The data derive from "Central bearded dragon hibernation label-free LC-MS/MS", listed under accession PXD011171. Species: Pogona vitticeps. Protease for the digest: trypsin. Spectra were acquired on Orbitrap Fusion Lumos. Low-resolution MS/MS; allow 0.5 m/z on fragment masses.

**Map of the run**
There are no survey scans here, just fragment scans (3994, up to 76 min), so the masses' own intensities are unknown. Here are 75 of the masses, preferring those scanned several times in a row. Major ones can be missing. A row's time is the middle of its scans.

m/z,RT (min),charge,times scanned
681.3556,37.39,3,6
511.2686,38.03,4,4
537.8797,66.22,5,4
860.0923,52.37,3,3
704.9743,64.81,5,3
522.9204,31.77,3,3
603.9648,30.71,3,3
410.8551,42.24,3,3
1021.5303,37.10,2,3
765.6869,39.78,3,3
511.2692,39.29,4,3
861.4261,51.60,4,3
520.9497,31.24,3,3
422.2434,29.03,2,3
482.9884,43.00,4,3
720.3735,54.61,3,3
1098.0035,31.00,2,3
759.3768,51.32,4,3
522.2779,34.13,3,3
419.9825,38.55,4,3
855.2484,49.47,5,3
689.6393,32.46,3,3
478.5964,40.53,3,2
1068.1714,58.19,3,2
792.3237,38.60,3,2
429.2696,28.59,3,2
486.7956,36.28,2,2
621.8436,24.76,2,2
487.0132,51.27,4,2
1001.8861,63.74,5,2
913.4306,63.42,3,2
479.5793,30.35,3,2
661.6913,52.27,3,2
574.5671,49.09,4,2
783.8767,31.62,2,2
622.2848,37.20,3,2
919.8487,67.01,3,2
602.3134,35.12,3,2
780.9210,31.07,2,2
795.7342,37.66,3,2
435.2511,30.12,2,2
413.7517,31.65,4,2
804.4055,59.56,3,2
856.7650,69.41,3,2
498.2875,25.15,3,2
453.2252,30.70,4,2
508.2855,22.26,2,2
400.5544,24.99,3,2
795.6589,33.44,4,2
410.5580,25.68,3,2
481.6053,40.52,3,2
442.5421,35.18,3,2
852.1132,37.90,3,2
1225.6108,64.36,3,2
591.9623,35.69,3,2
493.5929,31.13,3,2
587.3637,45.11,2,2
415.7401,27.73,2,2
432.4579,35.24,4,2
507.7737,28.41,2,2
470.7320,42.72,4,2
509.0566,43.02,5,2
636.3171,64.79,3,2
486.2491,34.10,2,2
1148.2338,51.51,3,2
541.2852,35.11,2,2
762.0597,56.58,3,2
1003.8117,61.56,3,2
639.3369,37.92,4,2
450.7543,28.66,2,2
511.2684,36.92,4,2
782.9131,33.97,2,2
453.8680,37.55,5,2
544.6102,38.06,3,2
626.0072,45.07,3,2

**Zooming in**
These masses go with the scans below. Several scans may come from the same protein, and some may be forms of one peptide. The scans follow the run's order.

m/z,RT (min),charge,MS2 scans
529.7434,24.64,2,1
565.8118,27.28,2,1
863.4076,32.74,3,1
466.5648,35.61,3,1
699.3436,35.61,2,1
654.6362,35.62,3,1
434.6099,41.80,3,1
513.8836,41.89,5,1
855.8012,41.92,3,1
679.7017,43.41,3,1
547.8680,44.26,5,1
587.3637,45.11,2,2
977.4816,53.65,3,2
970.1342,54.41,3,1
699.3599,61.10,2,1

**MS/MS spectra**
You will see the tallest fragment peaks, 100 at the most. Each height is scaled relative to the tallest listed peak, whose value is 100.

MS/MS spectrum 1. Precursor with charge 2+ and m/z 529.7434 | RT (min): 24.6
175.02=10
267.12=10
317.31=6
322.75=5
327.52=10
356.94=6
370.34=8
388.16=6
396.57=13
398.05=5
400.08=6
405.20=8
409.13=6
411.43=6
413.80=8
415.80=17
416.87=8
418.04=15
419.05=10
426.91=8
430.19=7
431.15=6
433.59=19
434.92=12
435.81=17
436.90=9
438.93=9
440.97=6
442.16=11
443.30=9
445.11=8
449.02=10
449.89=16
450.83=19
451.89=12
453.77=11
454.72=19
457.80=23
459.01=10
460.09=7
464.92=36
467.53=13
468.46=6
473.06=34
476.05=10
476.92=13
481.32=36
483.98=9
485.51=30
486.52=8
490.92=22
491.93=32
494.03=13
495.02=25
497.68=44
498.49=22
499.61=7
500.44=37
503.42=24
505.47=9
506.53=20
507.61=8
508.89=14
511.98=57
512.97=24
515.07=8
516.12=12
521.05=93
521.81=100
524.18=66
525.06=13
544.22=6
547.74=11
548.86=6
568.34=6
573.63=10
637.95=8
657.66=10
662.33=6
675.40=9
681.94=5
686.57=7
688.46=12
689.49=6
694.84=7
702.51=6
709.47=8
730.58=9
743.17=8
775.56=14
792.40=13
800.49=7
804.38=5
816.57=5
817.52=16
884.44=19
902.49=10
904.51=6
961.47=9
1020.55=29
Fragment assignments: nothing assigned
ID: no reliable match

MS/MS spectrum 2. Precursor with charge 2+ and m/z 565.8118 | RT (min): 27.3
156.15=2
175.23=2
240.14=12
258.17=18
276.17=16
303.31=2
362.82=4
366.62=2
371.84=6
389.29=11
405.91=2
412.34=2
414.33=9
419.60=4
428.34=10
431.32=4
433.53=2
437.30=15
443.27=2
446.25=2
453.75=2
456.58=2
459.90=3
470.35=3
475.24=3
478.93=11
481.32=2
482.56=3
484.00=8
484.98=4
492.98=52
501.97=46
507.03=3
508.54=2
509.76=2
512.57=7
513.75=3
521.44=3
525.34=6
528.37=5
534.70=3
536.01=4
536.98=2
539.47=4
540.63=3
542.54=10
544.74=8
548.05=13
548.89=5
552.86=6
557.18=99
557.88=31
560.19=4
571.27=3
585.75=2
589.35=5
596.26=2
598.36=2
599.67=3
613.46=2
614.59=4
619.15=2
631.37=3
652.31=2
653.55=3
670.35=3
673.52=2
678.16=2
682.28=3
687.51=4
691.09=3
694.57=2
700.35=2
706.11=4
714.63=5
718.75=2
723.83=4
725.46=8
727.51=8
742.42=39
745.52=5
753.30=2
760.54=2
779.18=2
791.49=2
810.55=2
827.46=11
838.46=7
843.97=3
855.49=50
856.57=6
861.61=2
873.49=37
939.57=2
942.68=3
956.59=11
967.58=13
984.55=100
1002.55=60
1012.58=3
Fragment assignments: y2 +EK = 276.17, y3 +I = 389.29, y5 +AE = 589.35, y6 +R = 745.52, y7 +Q = 873.49, y7++ = 437.30, y8 +E = 1002.55, y8++ = 501.97, b2 +KE = 258.17, b5 +QRA = 613.46, b6 +E = 742.42, b7 +I = 855.49, b8 +E = 984.55, y6-H2O = 727.51, b2-H2O = 240.14, b4-NH3 = 525.34, b6-NH3 = 725.46, b7-NH3 = 838.46, b8-NH3 = 967.58, a7 = 827.46, a8 = 956.59, b7++ or y7-H2O++ = 428.34, b8++ or y8-H2O++ = 492.98, p-H2O++ = 557.18
ID: KEQRAEIEK
Est. probability: 98%
Close rivals: none in contention
Source protein: Peripherin isoform X2 (PRPH, A0A6J0SYJ0)

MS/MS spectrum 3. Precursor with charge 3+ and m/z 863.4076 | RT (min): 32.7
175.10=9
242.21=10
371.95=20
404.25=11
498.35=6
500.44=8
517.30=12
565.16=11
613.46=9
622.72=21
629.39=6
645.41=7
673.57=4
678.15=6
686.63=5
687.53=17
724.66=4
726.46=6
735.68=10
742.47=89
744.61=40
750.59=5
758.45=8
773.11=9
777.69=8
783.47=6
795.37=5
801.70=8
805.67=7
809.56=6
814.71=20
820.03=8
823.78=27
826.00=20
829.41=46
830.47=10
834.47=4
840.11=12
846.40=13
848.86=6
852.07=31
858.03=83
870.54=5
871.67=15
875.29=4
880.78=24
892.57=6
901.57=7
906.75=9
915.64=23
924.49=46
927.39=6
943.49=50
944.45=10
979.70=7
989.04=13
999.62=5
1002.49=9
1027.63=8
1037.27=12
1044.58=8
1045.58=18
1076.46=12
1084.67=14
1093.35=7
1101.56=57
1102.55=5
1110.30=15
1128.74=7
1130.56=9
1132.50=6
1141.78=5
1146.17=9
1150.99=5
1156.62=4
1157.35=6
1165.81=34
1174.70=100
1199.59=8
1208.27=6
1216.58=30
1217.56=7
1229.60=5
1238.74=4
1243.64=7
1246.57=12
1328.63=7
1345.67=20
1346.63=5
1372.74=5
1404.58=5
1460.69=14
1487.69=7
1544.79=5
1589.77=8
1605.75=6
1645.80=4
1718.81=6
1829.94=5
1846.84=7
Fragment assignments: nothing assigned
ID: none found

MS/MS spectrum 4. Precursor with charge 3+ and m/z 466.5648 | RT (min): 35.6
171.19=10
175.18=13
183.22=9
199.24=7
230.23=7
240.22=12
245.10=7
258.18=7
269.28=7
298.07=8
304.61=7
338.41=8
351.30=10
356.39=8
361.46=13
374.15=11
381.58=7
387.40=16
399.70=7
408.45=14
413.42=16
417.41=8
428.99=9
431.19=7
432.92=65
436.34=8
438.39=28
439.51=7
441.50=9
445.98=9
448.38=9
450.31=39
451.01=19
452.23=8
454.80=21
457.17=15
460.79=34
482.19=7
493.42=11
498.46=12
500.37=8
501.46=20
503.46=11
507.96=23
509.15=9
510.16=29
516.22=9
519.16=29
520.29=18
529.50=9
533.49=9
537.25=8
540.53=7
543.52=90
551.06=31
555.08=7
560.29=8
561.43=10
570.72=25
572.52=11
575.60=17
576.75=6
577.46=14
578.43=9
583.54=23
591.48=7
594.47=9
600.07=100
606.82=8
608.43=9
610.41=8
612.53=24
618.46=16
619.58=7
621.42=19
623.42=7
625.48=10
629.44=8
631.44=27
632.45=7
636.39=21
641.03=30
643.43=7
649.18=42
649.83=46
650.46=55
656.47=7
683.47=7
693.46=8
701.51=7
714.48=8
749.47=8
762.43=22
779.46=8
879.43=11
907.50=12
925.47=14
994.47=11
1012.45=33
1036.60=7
Fragment assignments: y5 = 649.18, y6 +I = 762.43, y7 +Y = 925.47, y8 +S = 1012.45, y9++ +K = 570.72, y10++ +T = 621.42, y11++ +G = 649.83, b3 +VGT = 258.18, b6 +KSY = 636.39, b7 +I = 749.47, y2-H2O = 245.10, y3-H2O = 374.15, b3-H2O = 240.22, a3 = 230.23, p-H2O+++ = 460.79
ID: VGTKSYIEKEED
Est. probability: 99%
Close rivals: none in contention
Source protein: Nuclear speckle splicing regulatory protein 1 (NSRP1, A0A6J0UEN8)

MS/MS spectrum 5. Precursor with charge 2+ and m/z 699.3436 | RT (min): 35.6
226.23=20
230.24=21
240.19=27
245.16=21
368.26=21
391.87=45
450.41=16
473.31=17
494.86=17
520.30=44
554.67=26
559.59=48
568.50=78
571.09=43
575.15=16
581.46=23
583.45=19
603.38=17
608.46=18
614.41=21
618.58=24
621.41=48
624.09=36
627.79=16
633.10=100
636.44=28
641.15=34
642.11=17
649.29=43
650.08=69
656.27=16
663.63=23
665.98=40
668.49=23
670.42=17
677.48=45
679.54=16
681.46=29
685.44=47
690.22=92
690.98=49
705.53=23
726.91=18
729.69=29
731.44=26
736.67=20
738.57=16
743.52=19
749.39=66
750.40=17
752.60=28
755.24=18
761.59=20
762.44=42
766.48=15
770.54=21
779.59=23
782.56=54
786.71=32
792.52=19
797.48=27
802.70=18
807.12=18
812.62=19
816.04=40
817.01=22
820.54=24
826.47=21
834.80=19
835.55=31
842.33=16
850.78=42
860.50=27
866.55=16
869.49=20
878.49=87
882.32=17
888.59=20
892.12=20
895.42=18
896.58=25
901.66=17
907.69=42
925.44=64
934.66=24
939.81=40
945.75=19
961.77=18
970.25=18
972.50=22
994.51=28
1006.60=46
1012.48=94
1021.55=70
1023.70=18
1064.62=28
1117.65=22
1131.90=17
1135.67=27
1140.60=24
Same neutral mass as scan 4, in a different charge state and at about the same time. The peaks in common include that scan's b7, y5, y6, y7, y8, y9++, y10++ and y11++.
Fragment assignments: y4 = 520.30, y5 +E = 649.29, y6 +I = 762.44, y7 +Y = 925.44, y8 +S = 1012.48, y9 +K = 1140.60, y9++ = 571.09, y10++ +T = 621.41, y11++ +G = 650.08, b5 = 473.31, b6 +Y = 636.44, b7 +I = 749.39, b8 +E = 878.49, b9 +K = 1006.60, b10 +E = 1135.67, b10++ = 568.50, y8-H2O = 994.51, b3-H2O = 240.19, b4-H2O = 368.26, b7-H2O = 731.44, b8-H2O = 860.50, b10-H2O = 1117.65, a3 = 230.24, p-H2O++ = 690.22, b7 M+1 = 750.40
ID: VGTKSYIEKEED
Est. probability: 99%
Close rivals: none in contention
Source protein: Nuclear speckle splicing regulatory protein 1 (NSRP1, A0A6J0UEN8)

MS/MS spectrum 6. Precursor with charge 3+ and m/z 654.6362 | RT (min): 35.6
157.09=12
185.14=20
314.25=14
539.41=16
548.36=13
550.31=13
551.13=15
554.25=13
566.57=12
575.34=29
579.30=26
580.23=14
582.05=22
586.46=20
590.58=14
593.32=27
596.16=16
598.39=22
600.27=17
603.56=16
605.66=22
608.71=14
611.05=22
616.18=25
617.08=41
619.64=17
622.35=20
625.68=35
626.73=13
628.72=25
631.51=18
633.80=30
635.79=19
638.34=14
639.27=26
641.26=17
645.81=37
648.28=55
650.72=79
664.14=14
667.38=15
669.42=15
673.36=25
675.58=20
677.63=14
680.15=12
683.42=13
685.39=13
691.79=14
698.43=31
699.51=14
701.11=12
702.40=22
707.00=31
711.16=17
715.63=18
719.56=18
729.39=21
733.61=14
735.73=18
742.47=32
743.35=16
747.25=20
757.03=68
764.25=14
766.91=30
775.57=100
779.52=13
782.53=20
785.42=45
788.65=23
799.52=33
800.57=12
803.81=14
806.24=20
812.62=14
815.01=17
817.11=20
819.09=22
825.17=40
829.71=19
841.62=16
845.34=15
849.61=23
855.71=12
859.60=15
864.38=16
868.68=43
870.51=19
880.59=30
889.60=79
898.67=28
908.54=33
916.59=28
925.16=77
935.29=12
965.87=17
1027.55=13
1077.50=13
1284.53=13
Fragment assignments: y4 = 579.30, y7 +C[Carbamidomethyl]C[Carbamidomethyl]Q = 1027.55, y9 +QE = 1284.53, y10++ +Q = 707.00, y11++ +H = 775.57, y12++ +V = 825.17, y13++ +E = 889.60, y14++ +A = 925.16, y14+++ = 617.08, b2 +LA = 185.14, b3 +E = 314.25, b5 +VH = 550.31, b9++ = 548.36, b14++ = 908.54, a2 = 157.09
ID: LAEVHQQEC[Carbamidomethyl]C[Carbamidomethyl]QRFEK
Est. probability: 99%
Close rivals: none in contention
Source protein: Sorting nexin (SNX5, A0ABM5G9T9)

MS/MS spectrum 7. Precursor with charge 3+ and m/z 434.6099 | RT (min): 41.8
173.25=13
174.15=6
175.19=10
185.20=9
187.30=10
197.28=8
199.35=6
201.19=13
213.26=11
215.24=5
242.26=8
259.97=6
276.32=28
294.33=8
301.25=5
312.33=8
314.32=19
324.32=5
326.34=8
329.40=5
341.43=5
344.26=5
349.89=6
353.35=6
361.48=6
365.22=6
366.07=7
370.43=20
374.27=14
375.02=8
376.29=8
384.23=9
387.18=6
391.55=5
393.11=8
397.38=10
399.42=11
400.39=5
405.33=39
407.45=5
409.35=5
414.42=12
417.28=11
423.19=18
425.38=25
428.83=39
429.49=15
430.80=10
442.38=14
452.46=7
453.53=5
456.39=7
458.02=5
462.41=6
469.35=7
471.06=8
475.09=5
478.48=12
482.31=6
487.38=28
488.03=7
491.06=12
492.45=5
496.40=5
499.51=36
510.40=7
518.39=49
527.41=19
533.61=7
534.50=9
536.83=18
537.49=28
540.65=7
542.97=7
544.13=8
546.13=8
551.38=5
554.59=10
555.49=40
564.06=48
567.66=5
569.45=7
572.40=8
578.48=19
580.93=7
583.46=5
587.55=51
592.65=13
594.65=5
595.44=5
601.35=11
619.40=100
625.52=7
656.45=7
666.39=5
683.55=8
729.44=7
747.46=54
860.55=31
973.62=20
Fragment assignments: y1 +R = 175.19, y2 +T = 276.32, y3 +E = 405.33, y4 +I = 518.39, y5 +T = 619.40, y6 +K = 747.46, y6++ = 374.27, y7 +I = 860.55, y7++ = 430.80, y8 +L = 973.62, y8++ = 487.38, y9++ +V = 536.83, y10++ +T = 587.55, b3 +KTV = 329.40, b4 +L = 442.38, b5 +I = 555.49, b6 +K = 683.55, y5-H2O = 601.35, y8-H2O++ = 478.48, y10-H2O++ = 578.48, b3-NH3 = 312.33, b4-NH3 = 425.38, a4 = 414.42, p-H2O+++ = 428.83
ID: KTVLIKTIETR
Est. probability: 99%
Close rivals: none in contention
Source protein: Peripherin isoform X2 (PRPH, A0A6J0SYJ0)

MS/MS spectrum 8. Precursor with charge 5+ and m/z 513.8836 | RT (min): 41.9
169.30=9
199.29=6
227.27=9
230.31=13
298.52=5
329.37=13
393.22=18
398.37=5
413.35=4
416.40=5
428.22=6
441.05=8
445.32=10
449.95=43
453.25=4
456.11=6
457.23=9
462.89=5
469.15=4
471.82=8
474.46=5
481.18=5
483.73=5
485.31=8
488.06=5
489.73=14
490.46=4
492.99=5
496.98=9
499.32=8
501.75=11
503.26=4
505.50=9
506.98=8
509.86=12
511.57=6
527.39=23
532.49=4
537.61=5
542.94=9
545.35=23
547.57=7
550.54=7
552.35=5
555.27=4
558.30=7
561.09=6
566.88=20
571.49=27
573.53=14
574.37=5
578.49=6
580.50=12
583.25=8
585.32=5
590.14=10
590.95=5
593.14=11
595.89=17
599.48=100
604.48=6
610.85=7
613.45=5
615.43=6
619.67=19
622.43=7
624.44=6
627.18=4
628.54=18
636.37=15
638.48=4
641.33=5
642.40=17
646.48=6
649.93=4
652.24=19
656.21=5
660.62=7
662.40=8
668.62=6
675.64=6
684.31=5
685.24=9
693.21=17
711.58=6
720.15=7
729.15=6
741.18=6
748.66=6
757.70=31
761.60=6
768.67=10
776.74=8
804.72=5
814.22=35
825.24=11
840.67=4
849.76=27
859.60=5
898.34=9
Fragment assignments: y5 = 573.53, y12++ = 693.21, y13++ +E = 757.70, y14++ +I = 814.22, y15++ +A = 849.76, y16++ +P = 898.34, y16+++ = 599.48, b2 +TQ = 230.31, b3 +V = 329.37, b4 +S = 416.40, b5 +E = 545.35, b5-H2O = 527.39, b6-H2O = 624.44, y5 M+1 = 574.37
ID: TQVSEPEPAIETHTSTRKTVLIK
Est. probability: 99%
Close rivals: none in contention
Source protein: Peripherin isoform X2 (PRPH, A0A6J0SYJ0)

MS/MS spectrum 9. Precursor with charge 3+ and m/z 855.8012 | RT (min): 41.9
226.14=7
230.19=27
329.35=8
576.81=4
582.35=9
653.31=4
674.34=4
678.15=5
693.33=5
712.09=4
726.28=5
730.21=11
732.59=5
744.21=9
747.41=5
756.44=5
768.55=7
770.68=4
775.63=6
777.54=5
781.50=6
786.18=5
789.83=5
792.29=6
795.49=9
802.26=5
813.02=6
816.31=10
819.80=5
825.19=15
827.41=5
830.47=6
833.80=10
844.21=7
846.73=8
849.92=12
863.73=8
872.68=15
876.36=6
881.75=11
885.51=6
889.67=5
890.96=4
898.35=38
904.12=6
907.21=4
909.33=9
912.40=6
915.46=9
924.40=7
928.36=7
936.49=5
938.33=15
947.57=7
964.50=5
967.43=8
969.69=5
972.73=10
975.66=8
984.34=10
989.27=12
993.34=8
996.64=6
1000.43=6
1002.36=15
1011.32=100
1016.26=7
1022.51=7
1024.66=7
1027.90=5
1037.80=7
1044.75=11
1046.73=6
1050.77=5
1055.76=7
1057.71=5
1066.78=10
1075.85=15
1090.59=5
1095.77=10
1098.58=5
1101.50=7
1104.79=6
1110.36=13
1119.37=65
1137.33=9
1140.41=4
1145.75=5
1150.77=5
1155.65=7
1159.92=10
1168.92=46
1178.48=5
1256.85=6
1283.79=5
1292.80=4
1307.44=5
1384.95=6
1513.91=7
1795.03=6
The same neutral mass as scan 8, at another charge and at about the same time. Shared peaks include that scan's b2, b3 and y16++.
Fragment assignments: y11 = 1283.79, y12 +T = 1384.95, y13 +E = 1513.91, y16 +PAI = 1795.03, y16++ = 898.35, y18++ +PE = 1011.32, y19++ +E = 1075.85, y20++ +S = 1119.37, y21++ +V = 1168.92, b2 +TQ = 230.19, b3 +V = 329.35, y19-H2O++ = 1066.78, y20-H2O++ = 1110.36, y21-H2O++ = 1159.92, y22-H2O+++ = 816.31, b11-H2O++ = 582.35, b15-H2O++ = 795.49
ID: TQVSEPEPAIETHTSTRKTVLIK
Est. probability: 90%
Close rivals: none in contention
Source protein: Peripherin isoform X2 (PRPH, A0A6J0SYJ0)

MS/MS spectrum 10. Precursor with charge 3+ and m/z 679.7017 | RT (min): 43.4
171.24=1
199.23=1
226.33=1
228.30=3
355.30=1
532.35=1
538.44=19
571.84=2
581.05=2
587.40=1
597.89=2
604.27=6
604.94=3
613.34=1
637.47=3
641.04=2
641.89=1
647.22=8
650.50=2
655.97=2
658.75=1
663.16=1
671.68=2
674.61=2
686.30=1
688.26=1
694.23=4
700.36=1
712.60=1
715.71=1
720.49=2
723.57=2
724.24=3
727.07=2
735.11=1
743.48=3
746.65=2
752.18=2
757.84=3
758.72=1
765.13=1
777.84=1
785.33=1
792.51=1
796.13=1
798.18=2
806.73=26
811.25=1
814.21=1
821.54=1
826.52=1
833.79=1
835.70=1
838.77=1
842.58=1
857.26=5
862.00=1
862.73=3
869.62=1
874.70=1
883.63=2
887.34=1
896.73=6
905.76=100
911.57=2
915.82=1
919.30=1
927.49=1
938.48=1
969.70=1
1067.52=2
Fragment assignments: y6 = 743.48, y11++ = 637.47, y12++ +L = 694.23, y13++ +Q = 757.84, y14++ +P = 806.73, y15++ +T = 857.26, y16++ +P = 905.76, y16+++ = 604.27, b2 +VK = 228.30
ID: VKPTPQLLSQSDRPMSPR
Est. probability: 99%
Close rivals: none in contention
Source protein: Caskin-1 isoform X1 (CASKIN1, A0ABM5EZ74)

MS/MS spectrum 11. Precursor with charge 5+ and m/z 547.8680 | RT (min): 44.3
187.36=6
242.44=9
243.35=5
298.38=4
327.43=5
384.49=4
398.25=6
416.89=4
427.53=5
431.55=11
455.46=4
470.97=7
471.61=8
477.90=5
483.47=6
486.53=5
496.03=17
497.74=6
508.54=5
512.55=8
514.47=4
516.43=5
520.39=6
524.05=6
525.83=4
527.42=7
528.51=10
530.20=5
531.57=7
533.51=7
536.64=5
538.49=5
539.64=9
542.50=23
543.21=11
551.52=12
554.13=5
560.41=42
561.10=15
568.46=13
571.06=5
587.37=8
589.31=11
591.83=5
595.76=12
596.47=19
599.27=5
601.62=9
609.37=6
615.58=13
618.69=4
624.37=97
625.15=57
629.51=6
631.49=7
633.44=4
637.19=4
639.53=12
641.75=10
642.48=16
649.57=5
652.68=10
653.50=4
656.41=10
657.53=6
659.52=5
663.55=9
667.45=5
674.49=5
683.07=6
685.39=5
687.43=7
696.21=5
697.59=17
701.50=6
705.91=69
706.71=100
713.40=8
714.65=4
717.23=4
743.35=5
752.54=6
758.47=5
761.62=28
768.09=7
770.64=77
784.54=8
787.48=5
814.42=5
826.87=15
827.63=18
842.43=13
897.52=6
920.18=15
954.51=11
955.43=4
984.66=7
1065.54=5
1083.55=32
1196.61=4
Fragment assignments: y7++ = 431.55, y8++ +E = 496.03, y9++ +E = 560.41, y10++ +A = 595.76, y11++ +G = 624.37, y12++ +Y = 705.91, y13++ +E = 770.64, y14++ +I = 826.87, y16++ +GE = 920.18, y17++ +E = 984.66, b2 +LK = 242.44, b6 = 568.46, b7 +A = 639.53, b9 +EE = 897.52, b10 +G = 954.51, b11 +E = 1083.55, b11++ = 542.50, b12 +I = 1196.61, b13++ +E = 663.55, y13-H2O++ = 761.62, b10 M+1 = 955.43
ID: LKPSAAAEEGEIEYGAEEGESRREK
Est. probability: 99%
Close rivals: none in contention
Source protein: Heterogeneous nuclear ribonucleoprotein L-like (HNRNPLL, A0ABM5FG83)

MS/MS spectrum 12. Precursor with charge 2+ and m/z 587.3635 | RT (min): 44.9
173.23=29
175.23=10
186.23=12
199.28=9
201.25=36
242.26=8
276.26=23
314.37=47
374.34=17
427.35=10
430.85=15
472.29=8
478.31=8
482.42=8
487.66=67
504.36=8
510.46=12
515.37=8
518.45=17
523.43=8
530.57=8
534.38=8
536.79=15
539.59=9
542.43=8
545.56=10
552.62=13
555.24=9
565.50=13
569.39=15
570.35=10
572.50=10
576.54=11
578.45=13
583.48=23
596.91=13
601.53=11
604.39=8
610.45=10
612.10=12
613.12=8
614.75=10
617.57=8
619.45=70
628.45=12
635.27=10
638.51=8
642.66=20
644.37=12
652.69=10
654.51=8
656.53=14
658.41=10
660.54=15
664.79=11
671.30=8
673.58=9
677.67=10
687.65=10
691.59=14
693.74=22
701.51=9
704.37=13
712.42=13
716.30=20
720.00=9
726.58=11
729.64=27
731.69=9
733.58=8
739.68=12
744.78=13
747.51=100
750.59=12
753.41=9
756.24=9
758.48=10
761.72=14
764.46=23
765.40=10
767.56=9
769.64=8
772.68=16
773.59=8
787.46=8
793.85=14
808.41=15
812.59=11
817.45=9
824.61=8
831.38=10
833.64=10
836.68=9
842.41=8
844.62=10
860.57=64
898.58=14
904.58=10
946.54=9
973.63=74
Relative to scan 7, the neutral mass is about 128.10 Da lighter. Shared peaks include scan 7's y1, y2, y4, y5, y6, y7, y8 and y8++. Shifted by that mass: that scan's b3 to 201.25 (b2 here), b4 to 314.37 (b3 here), b5 to 427.35 (b4 here).
Fragment assignments: y1 +R = 175.23, y2 +T = 276.26, y4 +IE = 518.45, y5 +T = 619.45, y6 +K = 747.51, y7 +I = 860.57, y8 +L = 973.63, y8++ = 487.66, b2 +TV = 201.25, b3 +L = 314.37, b4 +I = 427.35, b6 +KT = 656.53, b7 +I = 769.64, b8 +E = 898.58, b6-H2O = 638.51, a2 = 173.23, p-H2O++ = 578.45
ID: TVLIKTIETR
Est. probability: 99%
Close rivals: none in contention
Source protein: Peripherin isoform X2 (PRPH, A0A6J0SYJ0)

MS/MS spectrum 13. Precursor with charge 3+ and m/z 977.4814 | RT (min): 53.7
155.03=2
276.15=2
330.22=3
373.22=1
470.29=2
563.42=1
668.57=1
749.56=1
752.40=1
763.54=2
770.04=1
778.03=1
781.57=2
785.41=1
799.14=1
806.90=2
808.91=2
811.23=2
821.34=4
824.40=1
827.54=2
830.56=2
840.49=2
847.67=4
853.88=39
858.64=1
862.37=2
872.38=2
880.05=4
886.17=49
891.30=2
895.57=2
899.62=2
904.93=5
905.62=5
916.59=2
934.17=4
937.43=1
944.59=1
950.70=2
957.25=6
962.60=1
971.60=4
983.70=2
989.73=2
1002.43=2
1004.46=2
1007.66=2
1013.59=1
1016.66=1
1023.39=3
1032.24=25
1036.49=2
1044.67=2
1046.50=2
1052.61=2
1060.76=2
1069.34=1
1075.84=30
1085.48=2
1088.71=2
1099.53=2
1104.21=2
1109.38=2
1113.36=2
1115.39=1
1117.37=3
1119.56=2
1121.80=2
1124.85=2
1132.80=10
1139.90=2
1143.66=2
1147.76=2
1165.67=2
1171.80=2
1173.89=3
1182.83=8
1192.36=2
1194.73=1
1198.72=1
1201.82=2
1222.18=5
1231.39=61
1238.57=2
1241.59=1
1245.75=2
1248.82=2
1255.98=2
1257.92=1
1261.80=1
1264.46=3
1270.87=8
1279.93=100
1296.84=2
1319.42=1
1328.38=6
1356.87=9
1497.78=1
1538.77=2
Fragment assignments: y17++ = 808.91, y19++ +SY = 934.17, y21++ +PV = 1032.24, y22++ +S = 1075.84, y24++ +TL = 1182.83, y25++ +P = 1231.39, y25+++ = 821.34, y26++ +P = 1279.93, y26+++ = 853.88, y27+++ +P = 886.17, y28++ +G = 1356.87, y28+++ = 904.93, b8 = 781.57, b26++ = 1264.46, y3-NH3 = 330.22, y25-H2O++ = 1222.18, y26-H2O++ = 1270.87, a9 = 840.49, p-H2O+++ = 971.60
ID: AFGPPPTLSPVSYSSSSSRFASASSAGATR
Est. probability: 90%
Close rivals: none in contention
Source protein: Peripherin isoform X2 (PRPH, A0A6J0SYJ0)

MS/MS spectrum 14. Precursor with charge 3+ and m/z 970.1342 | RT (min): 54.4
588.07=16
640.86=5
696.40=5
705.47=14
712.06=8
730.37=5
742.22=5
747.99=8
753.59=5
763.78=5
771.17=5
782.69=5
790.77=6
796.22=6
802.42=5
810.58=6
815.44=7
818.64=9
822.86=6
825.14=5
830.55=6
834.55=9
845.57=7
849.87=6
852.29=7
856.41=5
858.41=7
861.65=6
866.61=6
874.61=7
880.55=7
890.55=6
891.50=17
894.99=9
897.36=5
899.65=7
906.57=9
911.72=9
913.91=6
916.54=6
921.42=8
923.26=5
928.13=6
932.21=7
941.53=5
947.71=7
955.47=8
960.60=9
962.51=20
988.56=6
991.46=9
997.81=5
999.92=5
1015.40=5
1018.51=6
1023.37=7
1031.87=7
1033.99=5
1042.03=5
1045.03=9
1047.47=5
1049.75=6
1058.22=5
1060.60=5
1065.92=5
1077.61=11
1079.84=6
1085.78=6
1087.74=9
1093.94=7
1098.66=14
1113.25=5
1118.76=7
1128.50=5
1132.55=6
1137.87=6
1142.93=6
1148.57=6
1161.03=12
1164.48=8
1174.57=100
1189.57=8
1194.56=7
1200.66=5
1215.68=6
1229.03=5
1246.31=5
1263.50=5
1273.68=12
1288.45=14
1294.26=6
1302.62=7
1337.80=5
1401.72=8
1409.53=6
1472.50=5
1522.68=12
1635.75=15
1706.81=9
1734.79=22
Fragment assignments: y7 = 834.55, y8 +G = 891.50, y9 +A = 962.51, y10 +D = 1077.61, y11 +P = 1174.57, y11++ = 588.07, y12 +V = 1273.68, y23++ = 1288.45, y24++ +V = 1337.80, b12 = 1409.53, b12++ = 705.47, b13 +L = 1522.68, b14 +L = 1635.75, b14++ = 818.64, b15 +V = 1734.79, b9-H2O = 991.46, b11-NH3 = 1263.50
ID: YAVSDSEQERDELLVPDAGPYATVQR
Est. probability: 90%
Close rivals: none in contention
Source protein: Caskin-1 isoform X1 (CASKIN1, A0ABM5EZ74)

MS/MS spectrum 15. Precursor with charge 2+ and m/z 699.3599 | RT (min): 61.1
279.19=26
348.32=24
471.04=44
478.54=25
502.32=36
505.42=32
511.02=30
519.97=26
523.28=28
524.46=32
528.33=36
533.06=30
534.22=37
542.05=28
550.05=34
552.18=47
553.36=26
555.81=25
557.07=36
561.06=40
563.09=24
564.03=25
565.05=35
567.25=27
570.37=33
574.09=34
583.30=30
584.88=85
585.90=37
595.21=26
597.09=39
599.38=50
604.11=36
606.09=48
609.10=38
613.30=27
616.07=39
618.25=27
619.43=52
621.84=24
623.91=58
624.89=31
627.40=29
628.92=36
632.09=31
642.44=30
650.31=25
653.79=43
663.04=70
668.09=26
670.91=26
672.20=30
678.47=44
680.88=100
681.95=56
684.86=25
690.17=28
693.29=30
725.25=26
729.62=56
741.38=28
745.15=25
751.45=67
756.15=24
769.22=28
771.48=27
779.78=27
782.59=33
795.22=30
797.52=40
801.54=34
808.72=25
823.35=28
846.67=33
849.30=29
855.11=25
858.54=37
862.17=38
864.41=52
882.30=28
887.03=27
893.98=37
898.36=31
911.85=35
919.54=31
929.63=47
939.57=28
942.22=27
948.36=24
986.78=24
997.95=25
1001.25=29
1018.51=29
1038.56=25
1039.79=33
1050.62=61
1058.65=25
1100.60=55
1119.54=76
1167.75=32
Fragment assignments: y2 +FL = 279.19, y6 = 751.45, y7 +I = 864.41, y8 +W = 1050.62, y9++ +M[Oxidation] = 599.38, b3 +SLM[Oxidation] = 348.32, b4 +W = 534.22, b8 = 1018.51, b9 +T = 1119.54
ID: SLM[Oxidation]WINKETFL
Est. probability: 90%
Close rivals: none in contention
Source protein: CB1 cannabinoid receptor-interacting protein 1 (CNRIP1, A0A6J0VJ13)

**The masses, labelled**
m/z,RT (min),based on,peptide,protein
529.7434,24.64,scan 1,not assigned,-
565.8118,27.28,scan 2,KEQRAEIEK,PRPH
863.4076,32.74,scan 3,not assigned,-
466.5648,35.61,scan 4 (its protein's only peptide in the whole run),VGTKSYIEKEED,NSRP1 (rests on one peptide)
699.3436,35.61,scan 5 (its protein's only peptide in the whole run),VGTKSYIEKEED,NSRP1 (rests on one peptide)
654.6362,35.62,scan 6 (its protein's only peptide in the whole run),LAEVHQQEC[Carbamidomethyl]C[Carbamidomethyl]QRFEK,SNX5 (rests on one peptide)
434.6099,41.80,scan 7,KTVLIKTIETR,PRPH
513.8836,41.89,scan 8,TQVSEPEPAIETHTSTRKTVLIK,PRPH
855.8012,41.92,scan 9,TQVSEPEPAIETHTSTRKTVLIK,PRPH
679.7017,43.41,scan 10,VKPTPQLLSQSDRPMSPR,CASKIN1
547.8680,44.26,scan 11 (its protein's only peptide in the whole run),LKPSAAAEEGEIEYGAEEGESRREK,HNRNPLL (rests on one peptide)
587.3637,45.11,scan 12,TVLIKTIETR,PRPH
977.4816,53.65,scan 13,AFGPPPTLSPVSYSSSSSRFASASSAGATR,PRPH
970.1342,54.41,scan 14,YAVSDSEQERDELLVPDAGPYATVQR,CASKIN1
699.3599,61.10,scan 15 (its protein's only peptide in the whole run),SLM[Oxidation]WINKETFL,CNRIP1 (rests on one peptide)

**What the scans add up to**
- Scans 2, 7, 8, 9, 12 and 13: 5 peptides of Peripherin isoform X2 (PRPH, A0A6J0SYJ0). These scans cover residues 12-41, 427-454 and 464-472 of its 472 residues.
- Scans 10 and 14: 2 peptides of Caskin-1 isoform X1 (CASKIN1, A0ABM5EZ74). These scans cover residues 912-929 and 998-1023 of its 1568 residues.